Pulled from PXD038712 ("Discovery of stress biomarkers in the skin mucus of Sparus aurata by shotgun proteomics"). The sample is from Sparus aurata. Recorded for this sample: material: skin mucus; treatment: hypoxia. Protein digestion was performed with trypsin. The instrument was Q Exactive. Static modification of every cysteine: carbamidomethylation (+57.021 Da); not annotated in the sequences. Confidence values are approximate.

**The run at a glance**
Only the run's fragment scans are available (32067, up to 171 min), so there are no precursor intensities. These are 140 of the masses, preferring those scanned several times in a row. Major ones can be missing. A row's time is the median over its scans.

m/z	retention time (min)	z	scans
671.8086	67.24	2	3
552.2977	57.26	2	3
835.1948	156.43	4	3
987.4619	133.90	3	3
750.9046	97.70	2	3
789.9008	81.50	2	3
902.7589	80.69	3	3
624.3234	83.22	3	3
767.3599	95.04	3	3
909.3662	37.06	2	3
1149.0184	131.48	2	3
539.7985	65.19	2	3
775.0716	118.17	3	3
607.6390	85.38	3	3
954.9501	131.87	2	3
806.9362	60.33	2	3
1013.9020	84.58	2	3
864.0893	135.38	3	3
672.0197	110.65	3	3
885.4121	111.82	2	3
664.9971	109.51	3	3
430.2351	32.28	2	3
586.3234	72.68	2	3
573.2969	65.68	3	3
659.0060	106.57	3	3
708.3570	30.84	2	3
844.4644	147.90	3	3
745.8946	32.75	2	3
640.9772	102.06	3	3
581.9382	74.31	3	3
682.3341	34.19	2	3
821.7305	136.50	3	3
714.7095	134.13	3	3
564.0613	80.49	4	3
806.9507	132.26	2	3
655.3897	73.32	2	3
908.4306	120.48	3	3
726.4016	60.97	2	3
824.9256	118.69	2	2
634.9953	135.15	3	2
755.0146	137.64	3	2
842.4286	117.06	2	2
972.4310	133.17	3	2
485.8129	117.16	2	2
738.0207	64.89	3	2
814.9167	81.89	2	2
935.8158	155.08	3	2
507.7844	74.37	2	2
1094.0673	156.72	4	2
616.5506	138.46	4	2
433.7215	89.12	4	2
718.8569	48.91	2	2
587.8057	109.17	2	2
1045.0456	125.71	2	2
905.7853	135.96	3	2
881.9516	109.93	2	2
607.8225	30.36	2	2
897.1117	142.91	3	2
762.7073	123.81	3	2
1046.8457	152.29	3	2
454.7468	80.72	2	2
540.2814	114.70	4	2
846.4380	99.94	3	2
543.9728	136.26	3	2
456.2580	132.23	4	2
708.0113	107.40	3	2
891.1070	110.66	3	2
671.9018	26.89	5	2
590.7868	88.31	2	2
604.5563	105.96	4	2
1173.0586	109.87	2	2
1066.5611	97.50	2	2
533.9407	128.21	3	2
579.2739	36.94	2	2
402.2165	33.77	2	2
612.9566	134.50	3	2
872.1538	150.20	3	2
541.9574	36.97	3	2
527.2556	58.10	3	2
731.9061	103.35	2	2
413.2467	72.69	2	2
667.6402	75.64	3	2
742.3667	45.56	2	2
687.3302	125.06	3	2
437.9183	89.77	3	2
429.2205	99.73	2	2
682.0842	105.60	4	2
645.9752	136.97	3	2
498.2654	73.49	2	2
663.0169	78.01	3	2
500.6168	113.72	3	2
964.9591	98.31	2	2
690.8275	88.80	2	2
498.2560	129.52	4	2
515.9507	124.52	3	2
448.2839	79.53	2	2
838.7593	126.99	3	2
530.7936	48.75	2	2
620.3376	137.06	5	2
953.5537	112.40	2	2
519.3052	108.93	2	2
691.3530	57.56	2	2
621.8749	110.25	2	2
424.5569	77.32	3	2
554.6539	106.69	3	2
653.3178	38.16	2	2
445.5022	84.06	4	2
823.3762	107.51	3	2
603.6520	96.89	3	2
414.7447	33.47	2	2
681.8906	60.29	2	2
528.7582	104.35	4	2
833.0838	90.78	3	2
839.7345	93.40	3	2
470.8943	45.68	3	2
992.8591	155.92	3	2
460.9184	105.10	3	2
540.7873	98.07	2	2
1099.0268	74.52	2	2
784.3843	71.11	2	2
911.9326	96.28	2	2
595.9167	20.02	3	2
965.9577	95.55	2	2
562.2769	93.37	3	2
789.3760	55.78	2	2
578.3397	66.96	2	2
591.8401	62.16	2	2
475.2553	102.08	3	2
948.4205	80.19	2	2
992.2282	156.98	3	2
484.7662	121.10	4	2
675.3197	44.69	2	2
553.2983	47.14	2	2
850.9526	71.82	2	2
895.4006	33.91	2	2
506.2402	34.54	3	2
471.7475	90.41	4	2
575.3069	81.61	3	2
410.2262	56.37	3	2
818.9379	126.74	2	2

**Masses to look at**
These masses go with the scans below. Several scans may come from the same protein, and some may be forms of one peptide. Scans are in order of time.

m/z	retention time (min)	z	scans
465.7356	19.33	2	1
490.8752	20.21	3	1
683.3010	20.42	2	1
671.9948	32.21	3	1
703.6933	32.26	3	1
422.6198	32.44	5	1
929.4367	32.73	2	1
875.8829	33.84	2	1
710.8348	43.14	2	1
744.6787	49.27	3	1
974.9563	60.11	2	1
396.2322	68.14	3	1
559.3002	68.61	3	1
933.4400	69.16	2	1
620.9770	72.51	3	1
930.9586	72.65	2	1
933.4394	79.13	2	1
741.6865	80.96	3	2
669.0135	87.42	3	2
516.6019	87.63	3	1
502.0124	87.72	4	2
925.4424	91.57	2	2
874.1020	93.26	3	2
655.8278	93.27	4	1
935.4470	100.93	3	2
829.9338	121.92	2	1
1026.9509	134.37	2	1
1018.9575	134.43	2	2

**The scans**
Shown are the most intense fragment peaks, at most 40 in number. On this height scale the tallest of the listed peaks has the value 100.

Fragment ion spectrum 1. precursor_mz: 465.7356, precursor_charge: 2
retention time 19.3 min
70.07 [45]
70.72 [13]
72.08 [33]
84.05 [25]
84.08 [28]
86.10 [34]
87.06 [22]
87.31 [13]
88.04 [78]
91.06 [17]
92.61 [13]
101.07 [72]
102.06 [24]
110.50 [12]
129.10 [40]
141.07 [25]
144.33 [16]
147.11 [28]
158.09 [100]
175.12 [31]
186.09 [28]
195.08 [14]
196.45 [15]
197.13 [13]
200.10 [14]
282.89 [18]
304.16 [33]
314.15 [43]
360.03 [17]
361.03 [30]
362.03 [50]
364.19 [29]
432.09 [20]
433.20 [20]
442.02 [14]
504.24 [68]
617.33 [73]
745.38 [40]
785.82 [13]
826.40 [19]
Annotation: {"imm E-18": 84.05, "imm L/I": 86.10, "a1": 87.06, "imm Q": 101.07, "imm E": 102.06, "a2": 158.09, "y1": 175.12, "b2": 186.09, "AQ internal": 200.10, "y2": 304.16, "b3": 314.15, "y6-18^2": 364.19, "y3": 433.20, "y4": 504.24, "y5": 617.33, "y6": 745.38}
Possible identities: {"NAQIAEER": "99%"}

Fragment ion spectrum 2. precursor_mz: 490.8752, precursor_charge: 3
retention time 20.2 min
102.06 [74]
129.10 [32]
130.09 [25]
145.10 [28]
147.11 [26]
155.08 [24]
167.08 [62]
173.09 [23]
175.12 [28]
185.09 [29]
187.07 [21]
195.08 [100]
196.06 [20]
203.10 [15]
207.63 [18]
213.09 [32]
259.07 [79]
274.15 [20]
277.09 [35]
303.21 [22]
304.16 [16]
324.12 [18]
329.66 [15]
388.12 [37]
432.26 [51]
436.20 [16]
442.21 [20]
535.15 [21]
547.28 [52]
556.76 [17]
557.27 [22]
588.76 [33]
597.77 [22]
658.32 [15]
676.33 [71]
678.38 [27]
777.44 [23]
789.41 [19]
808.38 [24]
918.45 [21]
Annotation: {"a1": 102.06, "y1-18": 129.10, "y1-17": 130.09, "y1": 147.11, "y3-18^2": 207.63, "b2-64": 213.09, "b2-18": 259.07, "y4^2": 274.15, "b2": 277.09, "y2": 303.21, "y5-18^2": 329.66, "b3-18": 388.12, "y3": 432.26, "b4-18": 535.15, "y4": 547.28, "y9-18^2": 588.76, "y9^2": 597.77, "y5-18": 658.32, "y5": 676.33, "y6": 789.41, "y7": 918.45}
Possible identities: {"EM(ox)EM(ox)ELEDERK": "99%"}

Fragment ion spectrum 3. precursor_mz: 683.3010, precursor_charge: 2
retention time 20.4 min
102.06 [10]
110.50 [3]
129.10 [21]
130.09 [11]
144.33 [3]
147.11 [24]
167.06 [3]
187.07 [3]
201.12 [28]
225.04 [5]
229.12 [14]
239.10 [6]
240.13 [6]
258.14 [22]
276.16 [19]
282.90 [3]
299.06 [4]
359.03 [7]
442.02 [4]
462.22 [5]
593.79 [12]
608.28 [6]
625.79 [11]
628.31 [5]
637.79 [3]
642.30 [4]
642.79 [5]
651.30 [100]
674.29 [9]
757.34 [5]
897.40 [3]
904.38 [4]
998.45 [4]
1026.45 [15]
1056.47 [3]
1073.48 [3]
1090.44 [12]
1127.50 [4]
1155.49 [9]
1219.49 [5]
Annotation: {"imm E": 102.06, "y1-18": 129.10, "y1-17": 130.09, "y1": 147.11, "GE internal": 187.07, "a2": 201.12, "b2": 229.12, "y2-18": 258.14, "y2": 276.16, "y4": 462.22, "y11-64^2": 593.79, "y11^2": 625.79, "b6": 628.31, "precursor-64^2": 651.30, "precursor-18^2": 674.29, "b7": 757.34, "b9-64": 897.40, "b8": 904.38, "b10-64": 1026.45, "b10": 1090.44, "b11-64": 1155.49, "b11": 1219.49}
Possible identities: {"DLAGRDEM(ox)GEEK": "99%"}

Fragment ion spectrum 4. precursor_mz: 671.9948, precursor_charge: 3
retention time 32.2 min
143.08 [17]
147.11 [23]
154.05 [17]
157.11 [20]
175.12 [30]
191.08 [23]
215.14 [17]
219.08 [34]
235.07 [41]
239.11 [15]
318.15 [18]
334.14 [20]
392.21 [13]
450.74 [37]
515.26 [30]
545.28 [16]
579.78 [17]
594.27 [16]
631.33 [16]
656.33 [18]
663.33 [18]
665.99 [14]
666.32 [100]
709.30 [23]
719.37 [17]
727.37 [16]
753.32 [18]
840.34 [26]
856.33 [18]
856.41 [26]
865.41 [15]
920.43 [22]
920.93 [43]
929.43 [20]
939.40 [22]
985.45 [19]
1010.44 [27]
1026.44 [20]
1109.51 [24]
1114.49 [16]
Annotation: {"y1-18": 157.11, "y1": 175.12, "y8^2": 450.74, "y9^2": 515.26, "y5": 545.28, "y10^2": 579.78, "b5": 656.33, "precursor-18^3": 665.99, "precursor-17^3": 666.32, "b6": 727.37, "b7": 856.41, "y15^2": 865.41, "b16^2": 920.43, "y16-17^2": 920.93, "y16^2": 929.43, "b8": 985.45, "b9": 1114.49}
Possible identities: {"RQLEEAEEEAQRANANR": "99%"}

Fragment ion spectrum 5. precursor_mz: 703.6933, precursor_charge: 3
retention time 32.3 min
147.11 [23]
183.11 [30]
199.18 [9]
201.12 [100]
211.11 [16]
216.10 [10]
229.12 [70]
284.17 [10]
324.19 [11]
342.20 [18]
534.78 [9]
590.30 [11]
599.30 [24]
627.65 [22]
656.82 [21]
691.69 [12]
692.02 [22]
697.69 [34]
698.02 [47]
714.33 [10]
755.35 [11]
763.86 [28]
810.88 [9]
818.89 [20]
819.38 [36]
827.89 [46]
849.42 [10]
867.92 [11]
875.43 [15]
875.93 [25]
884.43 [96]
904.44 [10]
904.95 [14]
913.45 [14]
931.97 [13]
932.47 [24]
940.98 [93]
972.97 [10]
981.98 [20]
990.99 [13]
Annotation: {"y1": 147.11, "a2": 201.12, "b2-18": 211.11, "NT internal": 216.10, "b2": 229.12, "y2": 284.17, "b3-18": 324.19, "b3": 342.20, "y8^2": 534.78, "b10-18^2": 590.30, "b10^2": 599.30, "y15^3": 627.65, "y10^2": 656.82, "precursor-18^3": 697.69, "precursor-17^3": 698.02, "y11^2": 714.33, "y12-17^2": 755.35, "y12^2": 763.86, "y13-18^2": 818.89, "y13-17^2": 819.38, "y13^2": 827.89, "b14^2": 849.42, "y14-18^2": 875.43, "y14-17^2": 875.93, "y14^2": 884.43, "b15-18^2": 904.44, "b15-18^2 isotope": 904.95, "b15^2": 913.45, "y15-18^2": 931.97, "y15-17^2": 932.47, "y15^2": 940.98, "b16-18^2": 972.97, "b16^2": 981.98}
Possible identities: {"EVILQVDDERRNTEQHK": "99%"}

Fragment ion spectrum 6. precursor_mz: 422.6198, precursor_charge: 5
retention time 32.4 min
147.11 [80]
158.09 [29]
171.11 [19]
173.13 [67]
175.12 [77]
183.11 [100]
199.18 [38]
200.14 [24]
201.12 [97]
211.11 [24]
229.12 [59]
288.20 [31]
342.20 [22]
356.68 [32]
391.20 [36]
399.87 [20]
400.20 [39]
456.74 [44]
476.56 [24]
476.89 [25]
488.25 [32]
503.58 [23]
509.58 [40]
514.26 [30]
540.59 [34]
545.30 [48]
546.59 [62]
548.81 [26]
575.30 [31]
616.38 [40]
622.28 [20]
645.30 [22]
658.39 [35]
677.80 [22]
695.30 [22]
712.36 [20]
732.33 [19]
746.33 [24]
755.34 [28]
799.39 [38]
The same neutral mass as scan 5, at another charge and at about the same time. Shared peaks include that scan's b2, b3 and y1.
Annotation: {"y1": 147.11, "a2": 201.12, "b2-18": 211.11, "b2": 229.12, "b3": 342.20, "y9^3": 399.87, "y11^3": 476.56, "y11^3 isotope": 476.89, "y12^3": 509.58}
Possible identities: {"EVILQVDDERRNTEQHK": "90%"}

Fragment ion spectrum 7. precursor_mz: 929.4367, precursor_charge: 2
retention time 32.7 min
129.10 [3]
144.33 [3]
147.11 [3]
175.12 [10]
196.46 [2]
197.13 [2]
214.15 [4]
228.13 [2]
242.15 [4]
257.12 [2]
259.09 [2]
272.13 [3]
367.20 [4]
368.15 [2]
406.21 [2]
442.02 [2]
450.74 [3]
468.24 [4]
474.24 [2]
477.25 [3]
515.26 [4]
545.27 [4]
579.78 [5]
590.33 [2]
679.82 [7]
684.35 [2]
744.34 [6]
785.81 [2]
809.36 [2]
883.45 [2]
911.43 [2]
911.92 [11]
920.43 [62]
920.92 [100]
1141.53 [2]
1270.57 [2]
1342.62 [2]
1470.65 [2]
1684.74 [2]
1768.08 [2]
Against scan 4, the neutral mass is about 156.10 Da lighter. The peaks in common include that scan's y1, y5, y8^2, y9^2 and y10^2.
Annotation: {"y1": 175.12, "a2": 214.15, "b2": 242.15, "ANA internal": 257.12, "EE internal": 259.09, "y2-17": 272.13, "y8^2": 450.74, "y4": 474.24, "y9^2": 515.26, "y5": 545.27, "y10^2": 579.78, "y12^2": 679.82, "y6-17": 684.35, "y13^2": 744.34, "y8-17": 883.45, "precursor-18^2": 920.43, "precursor-17^2": 920.92, "y10-17": 1141.53, "y11-17": 1270.57, "y13-17": 1470.65}
Possible identities: {"QLEEAEEEAQRANANR": "99%"}

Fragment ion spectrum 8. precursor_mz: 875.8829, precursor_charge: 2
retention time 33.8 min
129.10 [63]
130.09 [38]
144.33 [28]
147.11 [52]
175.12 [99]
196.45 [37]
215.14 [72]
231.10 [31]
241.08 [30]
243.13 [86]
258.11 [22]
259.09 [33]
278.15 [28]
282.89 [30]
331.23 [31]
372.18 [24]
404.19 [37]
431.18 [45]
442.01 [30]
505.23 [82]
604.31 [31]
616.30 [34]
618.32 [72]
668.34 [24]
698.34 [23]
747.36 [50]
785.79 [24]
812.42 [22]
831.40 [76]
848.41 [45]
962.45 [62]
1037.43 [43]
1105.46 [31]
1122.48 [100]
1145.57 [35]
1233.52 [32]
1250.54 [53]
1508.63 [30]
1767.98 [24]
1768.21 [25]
Annotation: {"y1": 175.12, "a2": 215.14, "TE internal": 231.10, "EE-18 internal": 241.08, "b2": 243.13, "EQ internal": 258.11, "EE internal": 259.09, "b3": 372.18, "y3": 404.19, "y4": 505.23, "y5": 618.32, "y6": 747.36, "y7": 848.41, "y8": 962.45, "y9-17": 1105.46, "y9": 1122.48, "y10-17": 1233.52, "y10": 1250.54, "y12": 1508.63}
Possible identities: {"LEEEQCNTELTNDR": "99%"}

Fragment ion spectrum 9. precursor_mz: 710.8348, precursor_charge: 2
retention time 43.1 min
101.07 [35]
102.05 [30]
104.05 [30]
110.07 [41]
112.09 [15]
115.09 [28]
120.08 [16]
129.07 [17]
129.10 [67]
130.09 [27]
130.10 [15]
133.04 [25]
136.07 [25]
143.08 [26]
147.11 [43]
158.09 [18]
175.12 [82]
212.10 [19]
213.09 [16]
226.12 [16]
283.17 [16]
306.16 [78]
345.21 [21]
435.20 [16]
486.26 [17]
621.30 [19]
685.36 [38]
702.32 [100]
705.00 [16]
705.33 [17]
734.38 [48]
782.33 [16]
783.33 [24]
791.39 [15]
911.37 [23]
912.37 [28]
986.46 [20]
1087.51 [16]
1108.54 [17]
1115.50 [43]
Annotation: {"imm Q": 101.07, "imm E": 102.05, "imm M": 104.05, "imm R-17": 112.09, "y1-17": 158.09, "y1": 175.12, "y2": 306.16, "y3": 435.20, "precursor-17^2": 702.32, "b8": 986.46, "a9": 1087.51, "b9": 1115.50}
Possible identities: {"RAMEQQLEEMR": "90%"}

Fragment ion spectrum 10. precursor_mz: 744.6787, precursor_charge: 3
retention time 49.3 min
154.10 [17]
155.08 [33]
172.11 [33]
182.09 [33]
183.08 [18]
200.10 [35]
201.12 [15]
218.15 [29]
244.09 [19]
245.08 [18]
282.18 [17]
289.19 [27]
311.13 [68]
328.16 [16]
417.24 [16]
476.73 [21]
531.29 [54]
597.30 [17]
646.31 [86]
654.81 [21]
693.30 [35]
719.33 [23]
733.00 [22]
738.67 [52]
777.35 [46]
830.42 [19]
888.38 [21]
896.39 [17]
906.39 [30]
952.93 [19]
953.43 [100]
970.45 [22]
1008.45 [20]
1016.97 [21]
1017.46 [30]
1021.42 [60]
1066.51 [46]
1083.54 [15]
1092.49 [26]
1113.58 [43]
Annotation: {"a2": 172.11, "b2-18": 182.09, "b2-17": 183.08, "b2": 200.10, "y2-17": 201.12, "y2": 218.15, "QD internal": 244.09, "DE internal": 245.08, "y3": 289.19, "b3-17": 311.13, "b3": 328.16, "y4": 417.24, "b8-18^2": 476.73, "y5": 531.29, "b10-18^2": 597.30, "y6": 646.31, "b11-18^2": 654.81, "b12-18^2": 719.33, "precursor-18^3": 738.67, "y7": 777.35, "y8-18": 888.38, "y15^2": 896.39, "y8": 906.39, "y16^2": 952.93, "b8-17": 953.43, "b8": 970.45, "y17-17^2": 1008.45, "y17^2": 1016.97, "y17^2 isotope": 1017.46, "y9": 1021.42, "b9-17": 1066.51, "b9": 1083.54}
Possible identities: {"QAQLERDELQDEMN(deam)NQAAK": "90%", "QAQLERDELQDEMNN(deam)QAAK": "5%"}
Localization is not certain.

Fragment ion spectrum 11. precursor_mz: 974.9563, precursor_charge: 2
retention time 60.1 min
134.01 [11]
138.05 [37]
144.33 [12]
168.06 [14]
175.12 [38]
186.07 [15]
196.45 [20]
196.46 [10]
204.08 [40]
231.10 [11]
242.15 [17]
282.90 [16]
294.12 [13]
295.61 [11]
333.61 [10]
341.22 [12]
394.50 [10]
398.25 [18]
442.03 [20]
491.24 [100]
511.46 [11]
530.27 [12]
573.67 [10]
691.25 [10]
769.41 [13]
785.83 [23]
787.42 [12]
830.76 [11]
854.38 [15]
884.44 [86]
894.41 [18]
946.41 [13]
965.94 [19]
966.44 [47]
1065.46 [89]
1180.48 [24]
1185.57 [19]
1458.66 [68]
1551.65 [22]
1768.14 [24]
Annotation: {"y1": 175.12, "TE internal": 231.10, "b2": 242.15, "b3": 398.25, "y4": 491.24, "b6": 769.41, "y15^2": 854.38, "b7": 884.44, "precursor-18^2": 965.94, "precursor-17^2": 966.44, "y10": 1065.46, "y11": 1180.48, "b10": 1185.57, "b13": 1458.66, "y14": 1551.65}
Possible identities: {"LQRELEDATESADAMNR": "90%"}

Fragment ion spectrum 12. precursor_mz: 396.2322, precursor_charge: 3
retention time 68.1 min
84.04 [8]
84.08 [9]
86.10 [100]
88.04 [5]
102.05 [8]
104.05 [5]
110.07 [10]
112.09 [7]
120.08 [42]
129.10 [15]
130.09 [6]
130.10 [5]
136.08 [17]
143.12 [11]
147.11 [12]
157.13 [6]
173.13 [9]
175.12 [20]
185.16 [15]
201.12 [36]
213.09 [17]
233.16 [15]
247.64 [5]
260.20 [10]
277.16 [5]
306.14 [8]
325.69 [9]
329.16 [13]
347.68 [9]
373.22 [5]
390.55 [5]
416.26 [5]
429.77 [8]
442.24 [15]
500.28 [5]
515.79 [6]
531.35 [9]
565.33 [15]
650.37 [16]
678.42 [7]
Annotation: {"imm L/I": 86.10, "imm D": 88.04, "imm R-17": 112.09, "imm F": 120.08, "y1": 175.12, "b3": 329.16, "y6^2": 373.22, "precursor-17^3": 390.55, "y7^2": 429.77, "b4": 442.24, "y9^2": 515.79}
Possible identities: {"RGDLPFLGRR": "90%"}

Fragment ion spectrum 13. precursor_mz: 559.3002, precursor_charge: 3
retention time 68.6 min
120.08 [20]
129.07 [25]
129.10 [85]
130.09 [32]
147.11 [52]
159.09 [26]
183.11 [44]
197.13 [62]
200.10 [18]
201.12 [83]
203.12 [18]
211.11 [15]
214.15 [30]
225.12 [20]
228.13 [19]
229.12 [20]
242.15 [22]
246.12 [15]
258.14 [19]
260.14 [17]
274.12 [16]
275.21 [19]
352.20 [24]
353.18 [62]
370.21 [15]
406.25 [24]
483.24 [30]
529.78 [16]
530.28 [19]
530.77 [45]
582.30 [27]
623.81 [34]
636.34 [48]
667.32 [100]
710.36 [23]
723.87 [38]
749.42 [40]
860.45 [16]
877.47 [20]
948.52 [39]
Annotation: {"y1-18": 129.10, "y1-17": 130.09, "y1": 147.11, "QA internal": 200.10, "a2": 214.15, "b2-17": 225.12, "VQ internal": 228.13, "b2": 242.15, "MK internal": 260.14, "y2": 275.21, "b3-18": 352.20, "b3-17": 353.18, "b3": 370.21, "y3": 406.25, "b4-18": 483.24, "y9-18^2": 529.78, "y9-17^2": 530.28, "b5-18": 582.30, "y5": 636.34, "b6-18": 710.36, "y6": 749.42, "y7-17": 860.45, "y7": 877.47, "y8": 948.52}
Possible identities: {"QLQMVQAQLTEMKK": "99%"}

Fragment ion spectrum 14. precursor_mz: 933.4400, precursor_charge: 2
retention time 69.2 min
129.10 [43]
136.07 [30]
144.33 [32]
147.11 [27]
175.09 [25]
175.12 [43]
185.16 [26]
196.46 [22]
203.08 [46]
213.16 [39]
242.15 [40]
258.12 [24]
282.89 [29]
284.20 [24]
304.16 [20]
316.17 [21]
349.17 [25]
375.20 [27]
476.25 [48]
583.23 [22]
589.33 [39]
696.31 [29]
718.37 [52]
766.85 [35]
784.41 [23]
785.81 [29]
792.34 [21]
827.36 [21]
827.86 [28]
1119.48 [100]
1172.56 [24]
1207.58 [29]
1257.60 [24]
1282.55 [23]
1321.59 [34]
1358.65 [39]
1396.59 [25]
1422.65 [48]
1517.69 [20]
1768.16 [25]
Annotation: {"a2": 175.09, "y1": 175.12, "b2": 203.08, "y2": 304.16, "b3": 316.17, "y3": 375.20, "y4": 476.25, "y5": 589.33, "y6": 718.37, "y13-18^2": 766.85, "y11-64": 1257.60, "y11": 1321.59, "y12-64": 1358.65, "y12": 1422.65}
Possible identities: {"AMLQTDQM(ox)NVELTAER": "99%"}

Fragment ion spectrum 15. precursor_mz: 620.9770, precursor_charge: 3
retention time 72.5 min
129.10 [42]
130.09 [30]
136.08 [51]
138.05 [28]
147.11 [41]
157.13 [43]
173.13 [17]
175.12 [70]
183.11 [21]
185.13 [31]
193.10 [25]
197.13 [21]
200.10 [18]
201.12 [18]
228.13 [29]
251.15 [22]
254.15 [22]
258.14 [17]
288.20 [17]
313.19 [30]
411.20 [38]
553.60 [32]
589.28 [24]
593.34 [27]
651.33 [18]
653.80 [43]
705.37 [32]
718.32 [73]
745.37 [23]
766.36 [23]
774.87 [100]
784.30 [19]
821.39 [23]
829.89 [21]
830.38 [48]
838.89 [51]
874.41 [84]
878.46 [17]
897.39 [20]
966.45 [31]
Annotation: {"a2": 157.13, "y1": 175.12, "b2": 185.13, "AQ internal": 200.10, "b3": 313.19, "y6^2": 411.20, "y9^2": 589.28, "y10^2": 653.80, "y11^2": 718.32, "y12-17^2": 766.36, "y12^2": 774.87, "y6": 821.39, "y13-18^2": 829.89, "y13-17^2": 830.38, "y13^2": 838.89, "y14^2": 874.41}
Possible identities: {"IAQLEEQLDMETRER": "99%"}

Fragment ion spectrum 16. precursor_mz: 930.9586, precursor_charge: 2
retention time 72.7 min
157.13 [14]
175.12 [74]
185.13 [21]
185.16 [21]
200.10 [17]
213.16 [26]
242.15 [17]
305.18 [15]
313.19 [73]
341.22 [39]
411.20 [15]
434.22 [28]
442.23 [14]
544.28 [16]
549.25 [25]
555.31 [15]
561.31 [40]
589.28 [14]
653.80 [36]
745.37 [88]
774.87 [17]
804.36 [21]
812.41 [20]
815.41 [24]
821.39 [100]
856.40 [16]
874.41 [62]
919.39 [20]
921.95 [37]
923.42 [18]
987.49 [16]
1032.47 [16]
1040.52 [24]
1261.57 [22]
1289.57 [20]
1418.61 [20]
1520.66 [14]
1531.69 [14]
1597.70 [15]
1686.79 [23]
The same neutral mass as scan 15, at another charge and at about the same time. Recurring here: scan 15's b2, b3, y1, y6, y9^2, y10^2, y12^2 and y14^2.
Annotation: {"a2": 157.13, "y1": 175.12, "b2": 185.13, "AQ internal": 200.10, "QL internal": 242.15, "b3": 313.19, "AQLE internal": 442.23, "y4-17": 544.28, "b5": 555.31, "y4": 561.31, "y9^2": 589.28, "y10^2": 653.80, "y12^2": 774.87, "y6-17": 804.36, "b7": 812.41, "y6": 821.39, "y14^2": 874.41, "y7-17": 919.39, "precursor-18^2": 921.95, "y8-17": 1032.47, "b9": 1040.52, "y10-17": 1289.57, "y11-17": 1418.61, "y12-17": 1531.69, "b14": 1686.79}
Possible identities: {"IAQLEEQLDMETRER": "99%"}
Likely interfering peptide: VLQMQCNIEPVDEGTK (2+, m/z 930.94): b2 213.16, y3 305.18, b3 341.22, y4 434.22, y5 549.25, y7 745.37, y9 987.49, y11 1261.57, y13 1520.66

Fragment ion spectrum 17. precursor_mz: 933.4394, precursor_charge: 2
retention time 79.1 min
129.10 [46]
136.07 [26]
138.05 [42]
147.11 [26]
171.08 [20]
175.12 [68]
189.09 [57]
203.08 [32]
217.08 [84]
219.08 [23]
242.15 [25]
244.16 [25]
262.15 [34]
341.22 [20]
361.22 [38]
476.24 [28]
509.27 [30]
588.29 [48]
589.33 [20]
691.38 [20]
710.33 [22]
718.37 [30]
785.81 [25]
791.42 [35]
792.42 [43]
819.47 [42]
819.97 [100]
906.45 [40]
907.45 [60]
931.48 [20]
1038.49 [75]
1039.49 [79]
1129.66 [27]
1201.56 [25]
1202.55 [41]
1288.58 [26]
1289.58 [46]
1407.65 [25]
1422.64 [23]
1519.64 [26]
Same precursor as scan 14, but 10 min later. Shared peaks include scan 14's b2, y1, y4, y5, y6 and y12.
Annotation: {"y1": 175.12, "b2": 203.08, "y4": 476.24, "y5": 589.33, "y6": 718.37, "y8": 931.48, "y12": 1422.64}
Possible identities: {"AMLQTDQM(ox)NVELTAER": "90%"}

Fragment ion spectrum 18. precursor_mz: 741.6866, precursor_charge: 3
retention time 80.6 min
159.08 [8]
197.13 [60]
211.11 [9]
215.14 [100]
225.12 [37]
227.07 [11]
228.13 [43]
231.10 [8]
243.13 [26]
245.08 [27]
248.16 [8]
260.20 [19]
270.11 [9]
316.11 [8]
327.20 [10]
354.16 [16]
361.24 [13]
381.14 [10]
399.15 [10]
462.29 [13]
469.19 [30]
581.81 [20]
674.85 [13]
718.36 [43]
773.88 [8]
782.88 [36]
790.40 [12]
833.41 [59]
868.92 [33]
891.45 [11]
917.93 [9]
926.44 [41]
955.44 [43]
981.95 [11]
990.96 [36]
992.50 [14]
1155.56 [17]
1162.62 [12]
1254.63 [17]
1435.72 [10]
Annotation: {"SA internal": 159.08, "a2": 215.14, "b2-18": 225.12, "ED-18 internal": 227.07, "TE internal": 231.10, "b2": 243.13, "ED internal": 245.08, "y2": 260.20, "EDA internal": 316.11, "b3-18": 354.16, "y3": 361.24, "y4": 462.29, "b4-18": 469.19, "y10^2": 581.81, "y12^2": 674.85, "y13^2": 718.36, "y14-18^2": 773.88, "y14^2": 782.88, "y15^2": 833.41, "y16^2": 868.92, "y17-17^2": 917.93, "y17^2": 926.44, "y18-18^2": 981.95, "y18^2": 990.96, "y10": 1162.62, "y13": 1435.72}
Possible identities: {"ELEDATESADAMNREVTTLK": "99%"}

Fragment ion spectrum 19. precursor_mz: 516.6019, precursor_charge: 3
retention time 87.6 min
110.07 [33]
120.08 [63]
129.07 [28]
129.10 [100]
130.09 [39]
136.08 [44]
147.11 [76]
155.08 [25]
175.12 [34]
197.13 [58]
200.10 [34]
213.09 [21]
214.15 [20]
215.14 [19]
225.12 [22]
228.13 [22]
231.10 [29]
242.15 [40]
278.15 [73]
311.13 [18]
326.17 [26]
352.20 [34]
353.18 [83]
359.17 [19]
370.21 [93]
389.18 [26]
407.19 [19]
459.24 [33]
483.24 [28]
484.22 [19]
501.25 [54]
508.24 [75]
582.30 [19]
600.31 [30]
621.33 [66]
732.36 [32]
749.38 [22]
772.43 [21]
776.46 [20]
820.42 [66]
Relative to scan 13, the neutral mass is about 128.09 Da lighter. The peaks in common include that scan's b2, b3 and y1. Moved by the same mass: that scan's y3 to 278.15 (y2 here), y5 to 508.24 (y4 here), y6 to 621.33 (y5 here), y7 to 749.38 (y6 here), y8 to 820.42 (y7 here).
Annotation: {"y1-18": 129.10, "y1-17": 130.09, "y1": 147.11, "LT-18 internal": 197.13, "QA internal": 200.10, "TE-18 internal": 213.09, "a2": 214.15, "LT internal": 215.14, "b2-17": 225.12, "VQ internal": 228.13, "TE internal": 231.10, "b2": 242.15, "y2": 278.15, "b3-18": 352.20, "b3-17": 353.18, "QMV internal": 359.17, "b3": 370.21, "y3-18": 389.18, "y3": 407.19, "b4-18": 483.24, "b4-17": 484.22, "b4": 501.25, "y4": 508.24, "b5-18": 582.30, "b5": 600.31, "y5": 621.33, "y6-17": 732.36, "y6": 749.38, "y7": 820.42}
Possible identities: {"QLQMVQAQLTEMK": "99%"}

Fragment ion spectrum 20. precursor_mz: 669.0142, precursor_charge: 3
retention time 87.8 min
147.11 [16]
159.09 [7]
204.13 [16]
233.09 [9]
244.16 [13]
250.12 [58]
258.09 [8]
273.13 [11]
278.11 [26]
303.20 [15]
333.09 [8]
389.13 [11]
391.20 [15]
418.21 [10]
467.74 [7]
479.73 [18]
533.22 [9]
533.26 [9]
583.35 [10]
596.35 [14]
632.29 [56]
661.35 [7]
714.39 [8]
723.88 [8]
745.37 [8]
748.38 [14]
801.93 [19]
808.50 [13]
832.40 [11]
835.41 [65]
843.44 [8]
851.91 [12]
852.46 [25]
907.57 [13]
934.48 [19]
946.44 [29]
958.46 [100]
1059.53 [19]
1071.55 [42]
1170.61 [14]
Annotation: {"y1": 147.11, "y2": 204.13, "y3": 303.20, "y8^2": 418.21, "y9^2": 467.74, "b8^2": 479.73, "y5": 533.26, "b5": 583.35, "y6": 661.35, "b6": 714.39, "y7": 748.38, "y8": 835.41, "b7": 843.44, "b15^2": 851.91, "y9": 934.48, "b8": 958.46, "b9": 1071.55, "b10": 1170.61}
Possible identities: {"LLRAEMEDLVSSKDDVGK": "99%"}

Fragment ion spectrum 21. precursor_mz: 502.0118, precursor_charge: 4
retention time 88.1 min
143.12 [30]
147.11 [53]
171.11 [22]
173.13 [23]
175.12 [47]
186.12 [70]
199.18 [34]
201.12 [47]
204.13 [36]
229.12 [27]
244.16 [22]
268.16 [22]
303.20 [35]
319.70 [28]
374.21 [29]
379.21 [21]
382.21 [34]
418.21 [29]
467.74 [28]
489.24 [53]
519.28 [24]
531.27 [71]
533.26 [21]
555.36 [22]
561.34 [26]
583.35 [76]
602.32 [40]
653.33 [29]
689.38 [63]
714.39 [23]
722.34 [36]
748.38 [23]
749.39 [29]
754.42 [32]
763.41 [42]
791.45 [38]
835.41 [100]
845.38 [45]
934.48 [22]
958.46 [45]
The same neutral mass as scan 20, at another charge and at about the same time. The peaks in common include scan 20's y2, y3, y5, y7, y8, y8^2, y9 and y9^2.
Annotation: {"y1": 147.11, "y2-18": 186.12, "a2": 199.18, "y2": 204.13, "y3": 303.20, "y8^2": 418.21, "y9^2": 467.74, "y5": 533.26, "a5": 555.36, "b5": 583.35, "b6": 714.39, "y7": 748.38, "y8": 835.41, "y9": 934.48, "b8": 958.46}
Possible identities: {"LLRAEMEDLVSSKDDVGK": "99%"}

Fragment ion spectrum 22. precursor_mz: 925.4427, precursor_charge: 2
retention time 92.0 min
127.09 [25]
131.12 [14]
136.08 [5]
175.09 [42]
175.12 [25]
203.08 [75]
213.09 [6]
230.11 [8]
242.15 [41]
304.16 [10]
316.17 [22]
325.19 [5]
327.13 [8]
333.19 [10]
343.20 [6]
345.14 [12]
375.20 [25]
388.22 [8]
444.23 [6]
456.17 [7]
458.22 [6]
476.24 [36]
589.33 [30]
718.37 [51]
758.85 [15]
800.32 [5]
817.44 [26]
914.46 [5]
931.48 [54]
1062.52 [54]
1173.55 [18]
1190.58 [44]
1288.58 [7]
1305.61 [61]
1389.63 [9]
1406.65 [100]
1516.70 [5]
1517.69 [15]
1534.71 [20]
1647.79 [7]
Against scan 17, this peptide measures about 15.99 Da lighter. Recurring here: scan 17's b2, y1, y4, y5, y6 and y8. Moved by the same mass: that scan's y12 to 1406.65.
Annotation: {"a2": 175.09, "y1": 175.12, "b2": 203.08, "QT internal": 230.11, "LQ internal": 242.15, "y2": 304.16, "b3": 316.17, "LQT-18 internal": 325.19, "QTD-18 internal": 327.13, "LQT internal": 343.20, "QTD internal": 345.14, "y3": 375.20, "b4": 444.23, "LQTD internal": 458.22, "y4": 476.24, "y5": 589.33, "y6": 718.37, "y13-18^2": 758.85, "y7": 817.44, "y8-17": 914.46, "y8": 931.48, "y9": 1062.52, "y10-17": 1173.55, "y10": 1190.58, "y11-17": 1288.58, "y11": 1305.61, "y12-17": 1389.63, "y12": 1406.65, "y13-18": 1516.70, "y13-17": 1517.69, "y13": 1534.71, "y14": 1647.79}
Possible identities: {"AMLQTDQMNVELTAER": "99%"}

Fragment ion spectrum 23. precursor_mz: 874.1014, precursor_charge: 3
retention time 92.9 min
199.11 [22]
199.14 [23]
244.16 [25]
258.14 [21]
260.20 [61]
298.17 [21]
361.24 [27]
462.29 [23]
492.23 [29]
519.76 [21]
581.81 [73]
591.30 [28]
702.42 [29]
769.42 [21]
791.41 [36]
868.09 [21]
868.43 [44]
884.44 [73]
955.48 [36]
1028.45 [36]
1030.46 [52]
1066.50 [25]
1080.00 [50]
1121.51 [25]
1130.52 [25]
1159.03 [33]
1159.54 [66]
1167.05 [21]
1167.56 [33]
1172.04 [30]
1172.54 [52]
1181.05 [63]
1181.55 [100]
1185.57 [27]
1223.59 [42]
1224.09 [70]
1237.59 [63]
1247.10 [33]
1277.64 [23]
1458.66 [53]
Against scan 18, this peptide measures about 397.24 Da heavier. Shared peaks include that scan's y2, y3, y4 and y10^2.
Annotation: {"y2": 260.20, "y3": 361.24, "y4": 462.29, "b9-18^2": 519.76, "y10^2": 581.81, "b6": 769.42, "precursor-18^3": 868.09, "precursor-17^3": 868.43, "b7": 884.44, "b8": 955.48, "b18^2": 1030.46, "b19^2": 1080.00, "b20-18^2": 1121.51, "b20^2": 1130.52, "b10-18": 1167.56, "b21-18^2": 1172.04, "b21-17^2": 1172.54, "b21^2": 1181.05, "y21-17^2": 1181.55, "b10": 1185.57, "b22^2": 1237.59, "y11": 1277.64, "b13": 1458.66}
Possible identities: {"LQRELEDATESADAMNREVTTLK": "99%"}

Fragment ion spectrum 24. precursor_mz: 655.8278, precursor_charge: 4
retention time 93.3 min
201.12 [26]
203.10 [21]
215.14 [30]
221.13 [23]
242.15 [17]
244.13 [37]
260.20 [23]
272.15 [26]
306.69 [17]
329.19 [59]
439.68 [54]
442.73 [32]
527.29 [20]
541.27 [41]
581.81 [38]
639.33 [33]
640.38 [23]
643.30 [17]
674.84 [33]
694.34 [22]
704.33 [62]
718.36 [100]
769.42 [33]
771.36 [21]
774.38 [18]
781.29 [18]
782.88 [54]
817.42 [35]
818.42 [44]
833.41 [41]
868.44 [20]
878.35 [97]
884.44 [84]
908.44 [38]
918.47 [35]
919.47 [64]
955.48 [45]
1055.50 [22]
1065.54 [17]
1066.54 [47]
Same neutral mass as scan 23, at another charge and at about the same time. Shared peaks include that scan's b6, b7, b8, y2 and y10^2.
Annotation: {"b2": 242.15, "y2": 260.20, "b7^2": 442.73, "b4": 527.29, "y10^2": 581.81, "y11^2": 639.33, "b5": 640.38, "y12^2": 674.84, "y13^2": 718.36, "b6": 769.42, "y14^2": 782.88, "y15^2": 833.41, "b7": 884.44, "b8": 955.48}
Possible identities: {"LQRELEDATESADAMNREVTTLK": "99%"}
Likely interfering peptide: SGVFTIYPDGPR (2+, m/z 654.83): b3 244.13, y3 329.19, y5 541.27, y6 704.33, y7 817.42, y8 918.47, y9 1065.54

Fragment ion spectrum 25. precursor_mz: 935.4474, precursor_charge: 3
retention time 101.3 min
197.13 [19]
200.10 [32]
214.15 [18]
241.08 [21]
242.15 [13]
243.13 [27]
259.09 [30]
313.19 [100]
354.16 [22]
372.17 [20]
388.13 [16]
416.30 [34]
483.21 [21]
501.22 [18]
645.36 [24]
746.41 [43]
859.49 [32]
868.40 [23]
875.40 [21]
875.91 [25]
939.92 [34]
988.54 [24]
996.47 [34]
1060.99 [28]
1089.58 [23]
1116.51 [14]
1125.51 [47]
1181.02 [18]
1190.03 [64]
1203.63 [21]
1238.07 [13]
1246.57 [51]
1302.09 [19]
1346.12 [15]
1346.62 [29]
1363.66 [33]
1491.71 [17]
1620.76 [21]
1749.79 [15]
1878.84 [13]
Annotation: {"AQ internal": 200.10, "QL-28 internal": 214.15, "EE-18 internal": 241.08, "QL internal": 242.15, "LE internal": 243.13, "EE internal": 259.09, "b3": 313.19, "LEE-18 internal": 354.16, "LEE internal": 372.17, "EEE internal": 388.13, "y3": 416.30, "LEEE internal": 501.22, "y5": 645.36, "y6": 746.41, "y7": 859.49, "y14^2": 875.40, "y14^2 isotope": 875.91, "y15^2": 939.92, "y8": 988.54, "y16^2": 996.47, "y17^2": 1060.99, "y9": 1089.58, "y18-18^2": 1116.51, "y18^2": 1125.51, "y19-18^2": 1181.02, "y19^2": 1190.03, "y10": 1203.63, "y20-17^2": 1238.07, "y20^2": 1246.57, "y21-17^2": 1302.09, "y22^2": 1346.12, "y11-17": 1346.62, "y11": 1363.66, "y12": 1491.71, "y13": 1620.76, "y14": 1749.79, "y15": 1878.84}
Possible identities: {"IAQLEEELEEEQCNTELTNDRLK": "99%"}

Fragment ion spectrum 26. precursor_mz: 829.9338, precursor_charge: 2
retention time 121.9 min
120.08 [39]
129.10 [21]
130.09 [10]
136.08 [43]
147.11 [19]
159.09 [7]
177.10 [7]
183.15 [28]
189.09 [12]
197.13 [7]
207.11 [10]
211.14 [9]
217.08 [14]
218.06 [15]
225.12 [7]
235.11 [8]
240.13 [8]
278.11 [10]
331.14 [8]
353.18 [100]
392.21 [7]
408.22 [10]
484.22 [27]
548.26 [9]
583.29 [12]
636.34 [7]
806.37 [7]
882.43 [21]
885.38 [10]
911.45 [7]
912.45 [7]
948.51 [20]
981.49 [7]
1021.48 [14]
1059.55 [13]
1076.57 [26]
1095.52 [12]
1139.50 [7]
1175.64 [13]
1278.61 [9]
Compared with scan 13, the neutral mass is about 17.03 Da lighter. Shared peaks include that scan's y1, y5 and y8. Shifted by that mass: that scan's b2 to 225.12, b3 to 353.18.
Annotation: {"y1-18": 129.10, "y1-17": 130.09, "y1": 147.11, "a2": 197.13, "b2-18": 207.11, "b2": 225.12, "b3": 353.18, "b4": 484.22, "b5": 583.29, "y5": 636.34, "y8": 948.51, "y9-17": 1059.55, "y9": 1076.57, "y10": 1175.64}
Possible identities: {"(pyro)-QLQMVQAQLTEMKK": "99%"}

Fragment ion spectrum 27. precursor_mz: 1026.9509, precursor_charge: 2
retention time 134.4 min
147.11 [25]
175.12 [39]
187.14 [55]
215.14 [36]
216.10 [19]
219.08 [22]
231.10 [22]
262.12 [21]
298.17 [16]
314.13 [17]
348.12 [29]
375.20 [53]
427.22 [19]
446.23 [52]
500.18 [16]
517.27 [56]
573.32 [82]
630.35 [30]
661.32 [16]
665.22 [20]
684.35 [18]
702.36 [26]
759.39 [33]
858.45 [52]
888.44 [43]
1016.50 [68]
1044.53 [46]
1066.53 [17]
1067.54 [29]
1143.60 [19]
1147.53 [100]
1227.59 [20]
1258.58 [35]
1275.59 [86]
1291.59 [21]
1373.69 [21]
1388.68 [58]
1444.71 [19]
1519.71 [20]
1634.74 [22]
Annotation: {"y1": 175.12, "b2": 219.08, "b3": 348.12, "y3": 375.20, "y4": 446.23, "y5": 517.27, "y6": 630.35, "b6": 665.22, "y7": 759.39, "y8": 888.44, "y9": 1016.50, "y10": 1147.53, "y11-17": 1258.58, "y11": 1275.59, "y12": 1388.68, "y13": 1519.71, "y14": 1634.74}
Possible identities: {"AM(ox)EADMLQMQEELAAAER": "99%"}
Likely interfering peptide: TITEYATEVWGVEPTDLK (2+, m/z 1026.52): y1 147.11, b2 215.14, y5 573.32, y6 702.36, y8 858.45, y9 1044.53, y10 1143.60, y12 1373.69, y13 1444.71

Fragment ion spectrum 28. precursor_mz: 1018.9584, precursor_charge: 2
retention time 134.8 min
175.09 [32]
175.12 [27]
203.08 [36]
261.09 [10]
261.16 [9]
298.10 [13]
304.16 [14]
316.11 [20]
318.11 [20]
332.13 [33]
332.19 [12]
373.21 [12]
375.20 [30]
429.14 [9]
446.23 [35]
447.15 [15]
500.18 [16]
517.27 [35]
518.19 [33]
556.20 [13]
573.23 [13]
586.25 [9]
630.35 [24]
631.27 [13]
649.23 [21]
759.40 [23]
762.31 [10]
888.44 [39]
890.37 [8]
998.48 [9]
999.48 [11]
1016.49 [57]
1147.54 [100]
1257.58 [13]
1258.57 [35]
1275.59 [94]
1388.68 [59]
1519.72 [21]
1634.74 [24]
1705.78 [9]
Against scan 27, the neutral mass is about 15.98 Da lighter. Recurring here: that scan's y7, y8, y9, y10, y11, y12, y13 and y14. Moved by the same mass: that scan's b6 to 649.23.
Annotation: {"a2": 175.09, "y1": 175.12, "b2": 203.08, "ME internal": 261.09, "EAD-18 internal": 298.10, "y2": 304.16, "EAD internal": 316.11, "ADM internal": 318.11, "b3": 332.13, "y3": 375.20, "y4": 446.23, "MEAD internal": 447.15, "b5-18": 500.18, "y5": 517.27, "b5": 518.19, "y6": 630.35, "b6": 649.23, "y7": 759.40, "b7": 762.31, "y8": 888.44, "b8": 890.37, "y9-18": 998.48, "y9-17": 999.48, "y9": 1016.49, "y10": 1147.54, "y11-18": 1257.58, "y11-17": 1258.57, "y11": 1275.59, "y12": 1388.68, "y13": 1519.72, "y14": 1634.74, "y15": 1705.78}
Possible identities: {"AMEADMLQMQEELAAAER": "99%"}

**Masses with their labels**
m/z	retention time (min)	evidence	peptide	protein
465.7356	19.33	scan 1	NAQIAEER	MYH9
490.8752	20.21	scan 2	EM(ox)EM(ox)ELEDERK	MYH9
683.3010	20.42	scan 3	DLAGRDEM(ox)GEEK	MYH9
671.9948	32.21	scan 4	RQLEEAEEEAQRANANR	MYH9
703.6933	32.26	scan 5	EVILQVDDERRNTEQHK	MYH9
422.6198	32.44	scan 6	EVILQVDDERRNTEQHK	MYH9
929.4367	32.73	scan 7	QLEEAEEEAQRANANR	MYH9
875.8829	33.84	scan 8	LEEEQCNTELTNDR	MYH9
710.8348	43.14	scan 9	RAMEQQLEEMR	MYH9
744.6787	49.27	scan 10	QAQLERDELQDEMN(deam)NQAAK (site uncertain)	MYH9
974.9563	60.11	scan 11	LQRELEDATESADAMNR	MYH9
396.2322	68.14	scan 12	RGDLPFLGRR	MYH9
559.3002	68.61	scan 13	QLQMVQAQLTEMKK	MYH9
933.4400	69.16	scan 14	AMLQTDQM(ox)NVELTAER	MYH9
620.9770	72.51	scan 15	IAQLEEQLDMETRER	MYH9
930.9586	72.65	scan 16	IAQLEEQLDMETRER	MYH9
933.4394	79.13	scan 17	AMLQTDQM(ox)NVELTAER	MYH9
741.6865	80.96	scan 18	ELEDATESADAMNREVTTLK	MYH9
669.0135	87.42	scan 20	LLRAEMEDLVSSKDDVGK	MYH9
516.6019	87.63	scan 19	QLQMVQAQLTEMK	MYH9
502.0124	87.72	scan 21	LLRAEMEDLVSSKDDVGK	MYH9
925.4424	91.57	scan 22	AMLQTDQMNVELTAER	MYH9
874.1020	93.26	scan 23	LQRELEDATESADAMNREVTTLK	MYH9
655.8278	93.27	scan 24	LQRELEDATESADAMNREVTTLK	MYH9
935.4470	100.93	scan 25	IAQLEEELEEEQCNTELTNDRLK	MYH9
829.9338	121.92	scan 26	(pyro)-QLQMVQAQLTEMKK	MYH9
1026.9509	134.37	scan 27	AM(ox)EADMLQMQEELAAAER	MYH9
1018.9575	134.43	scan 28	AMEADMLQMQEELAAAER	MYH9

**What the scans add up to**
- Scans 1, 2, 3, 4, 5, 6, 7, 8, 9, 10, 11, 12, 13, 14, 15, 16, 17, 18, 19, 20, 21, 22, 23, 24, 25, 26, 27 and 28: 20 peptides of Myosin-9 (MYH9, A0A671YF98). These scans cover residues 1362-1375, 1505-1522, 1532-1542, 1576-1587, 1597-1607, 1681-1698, 1702-1728, 1735-1757, 1759-1774, 1820-1834, 1850-1866, 1881-1897, 1900-1922 and 1927-1936 of its 1961 residues.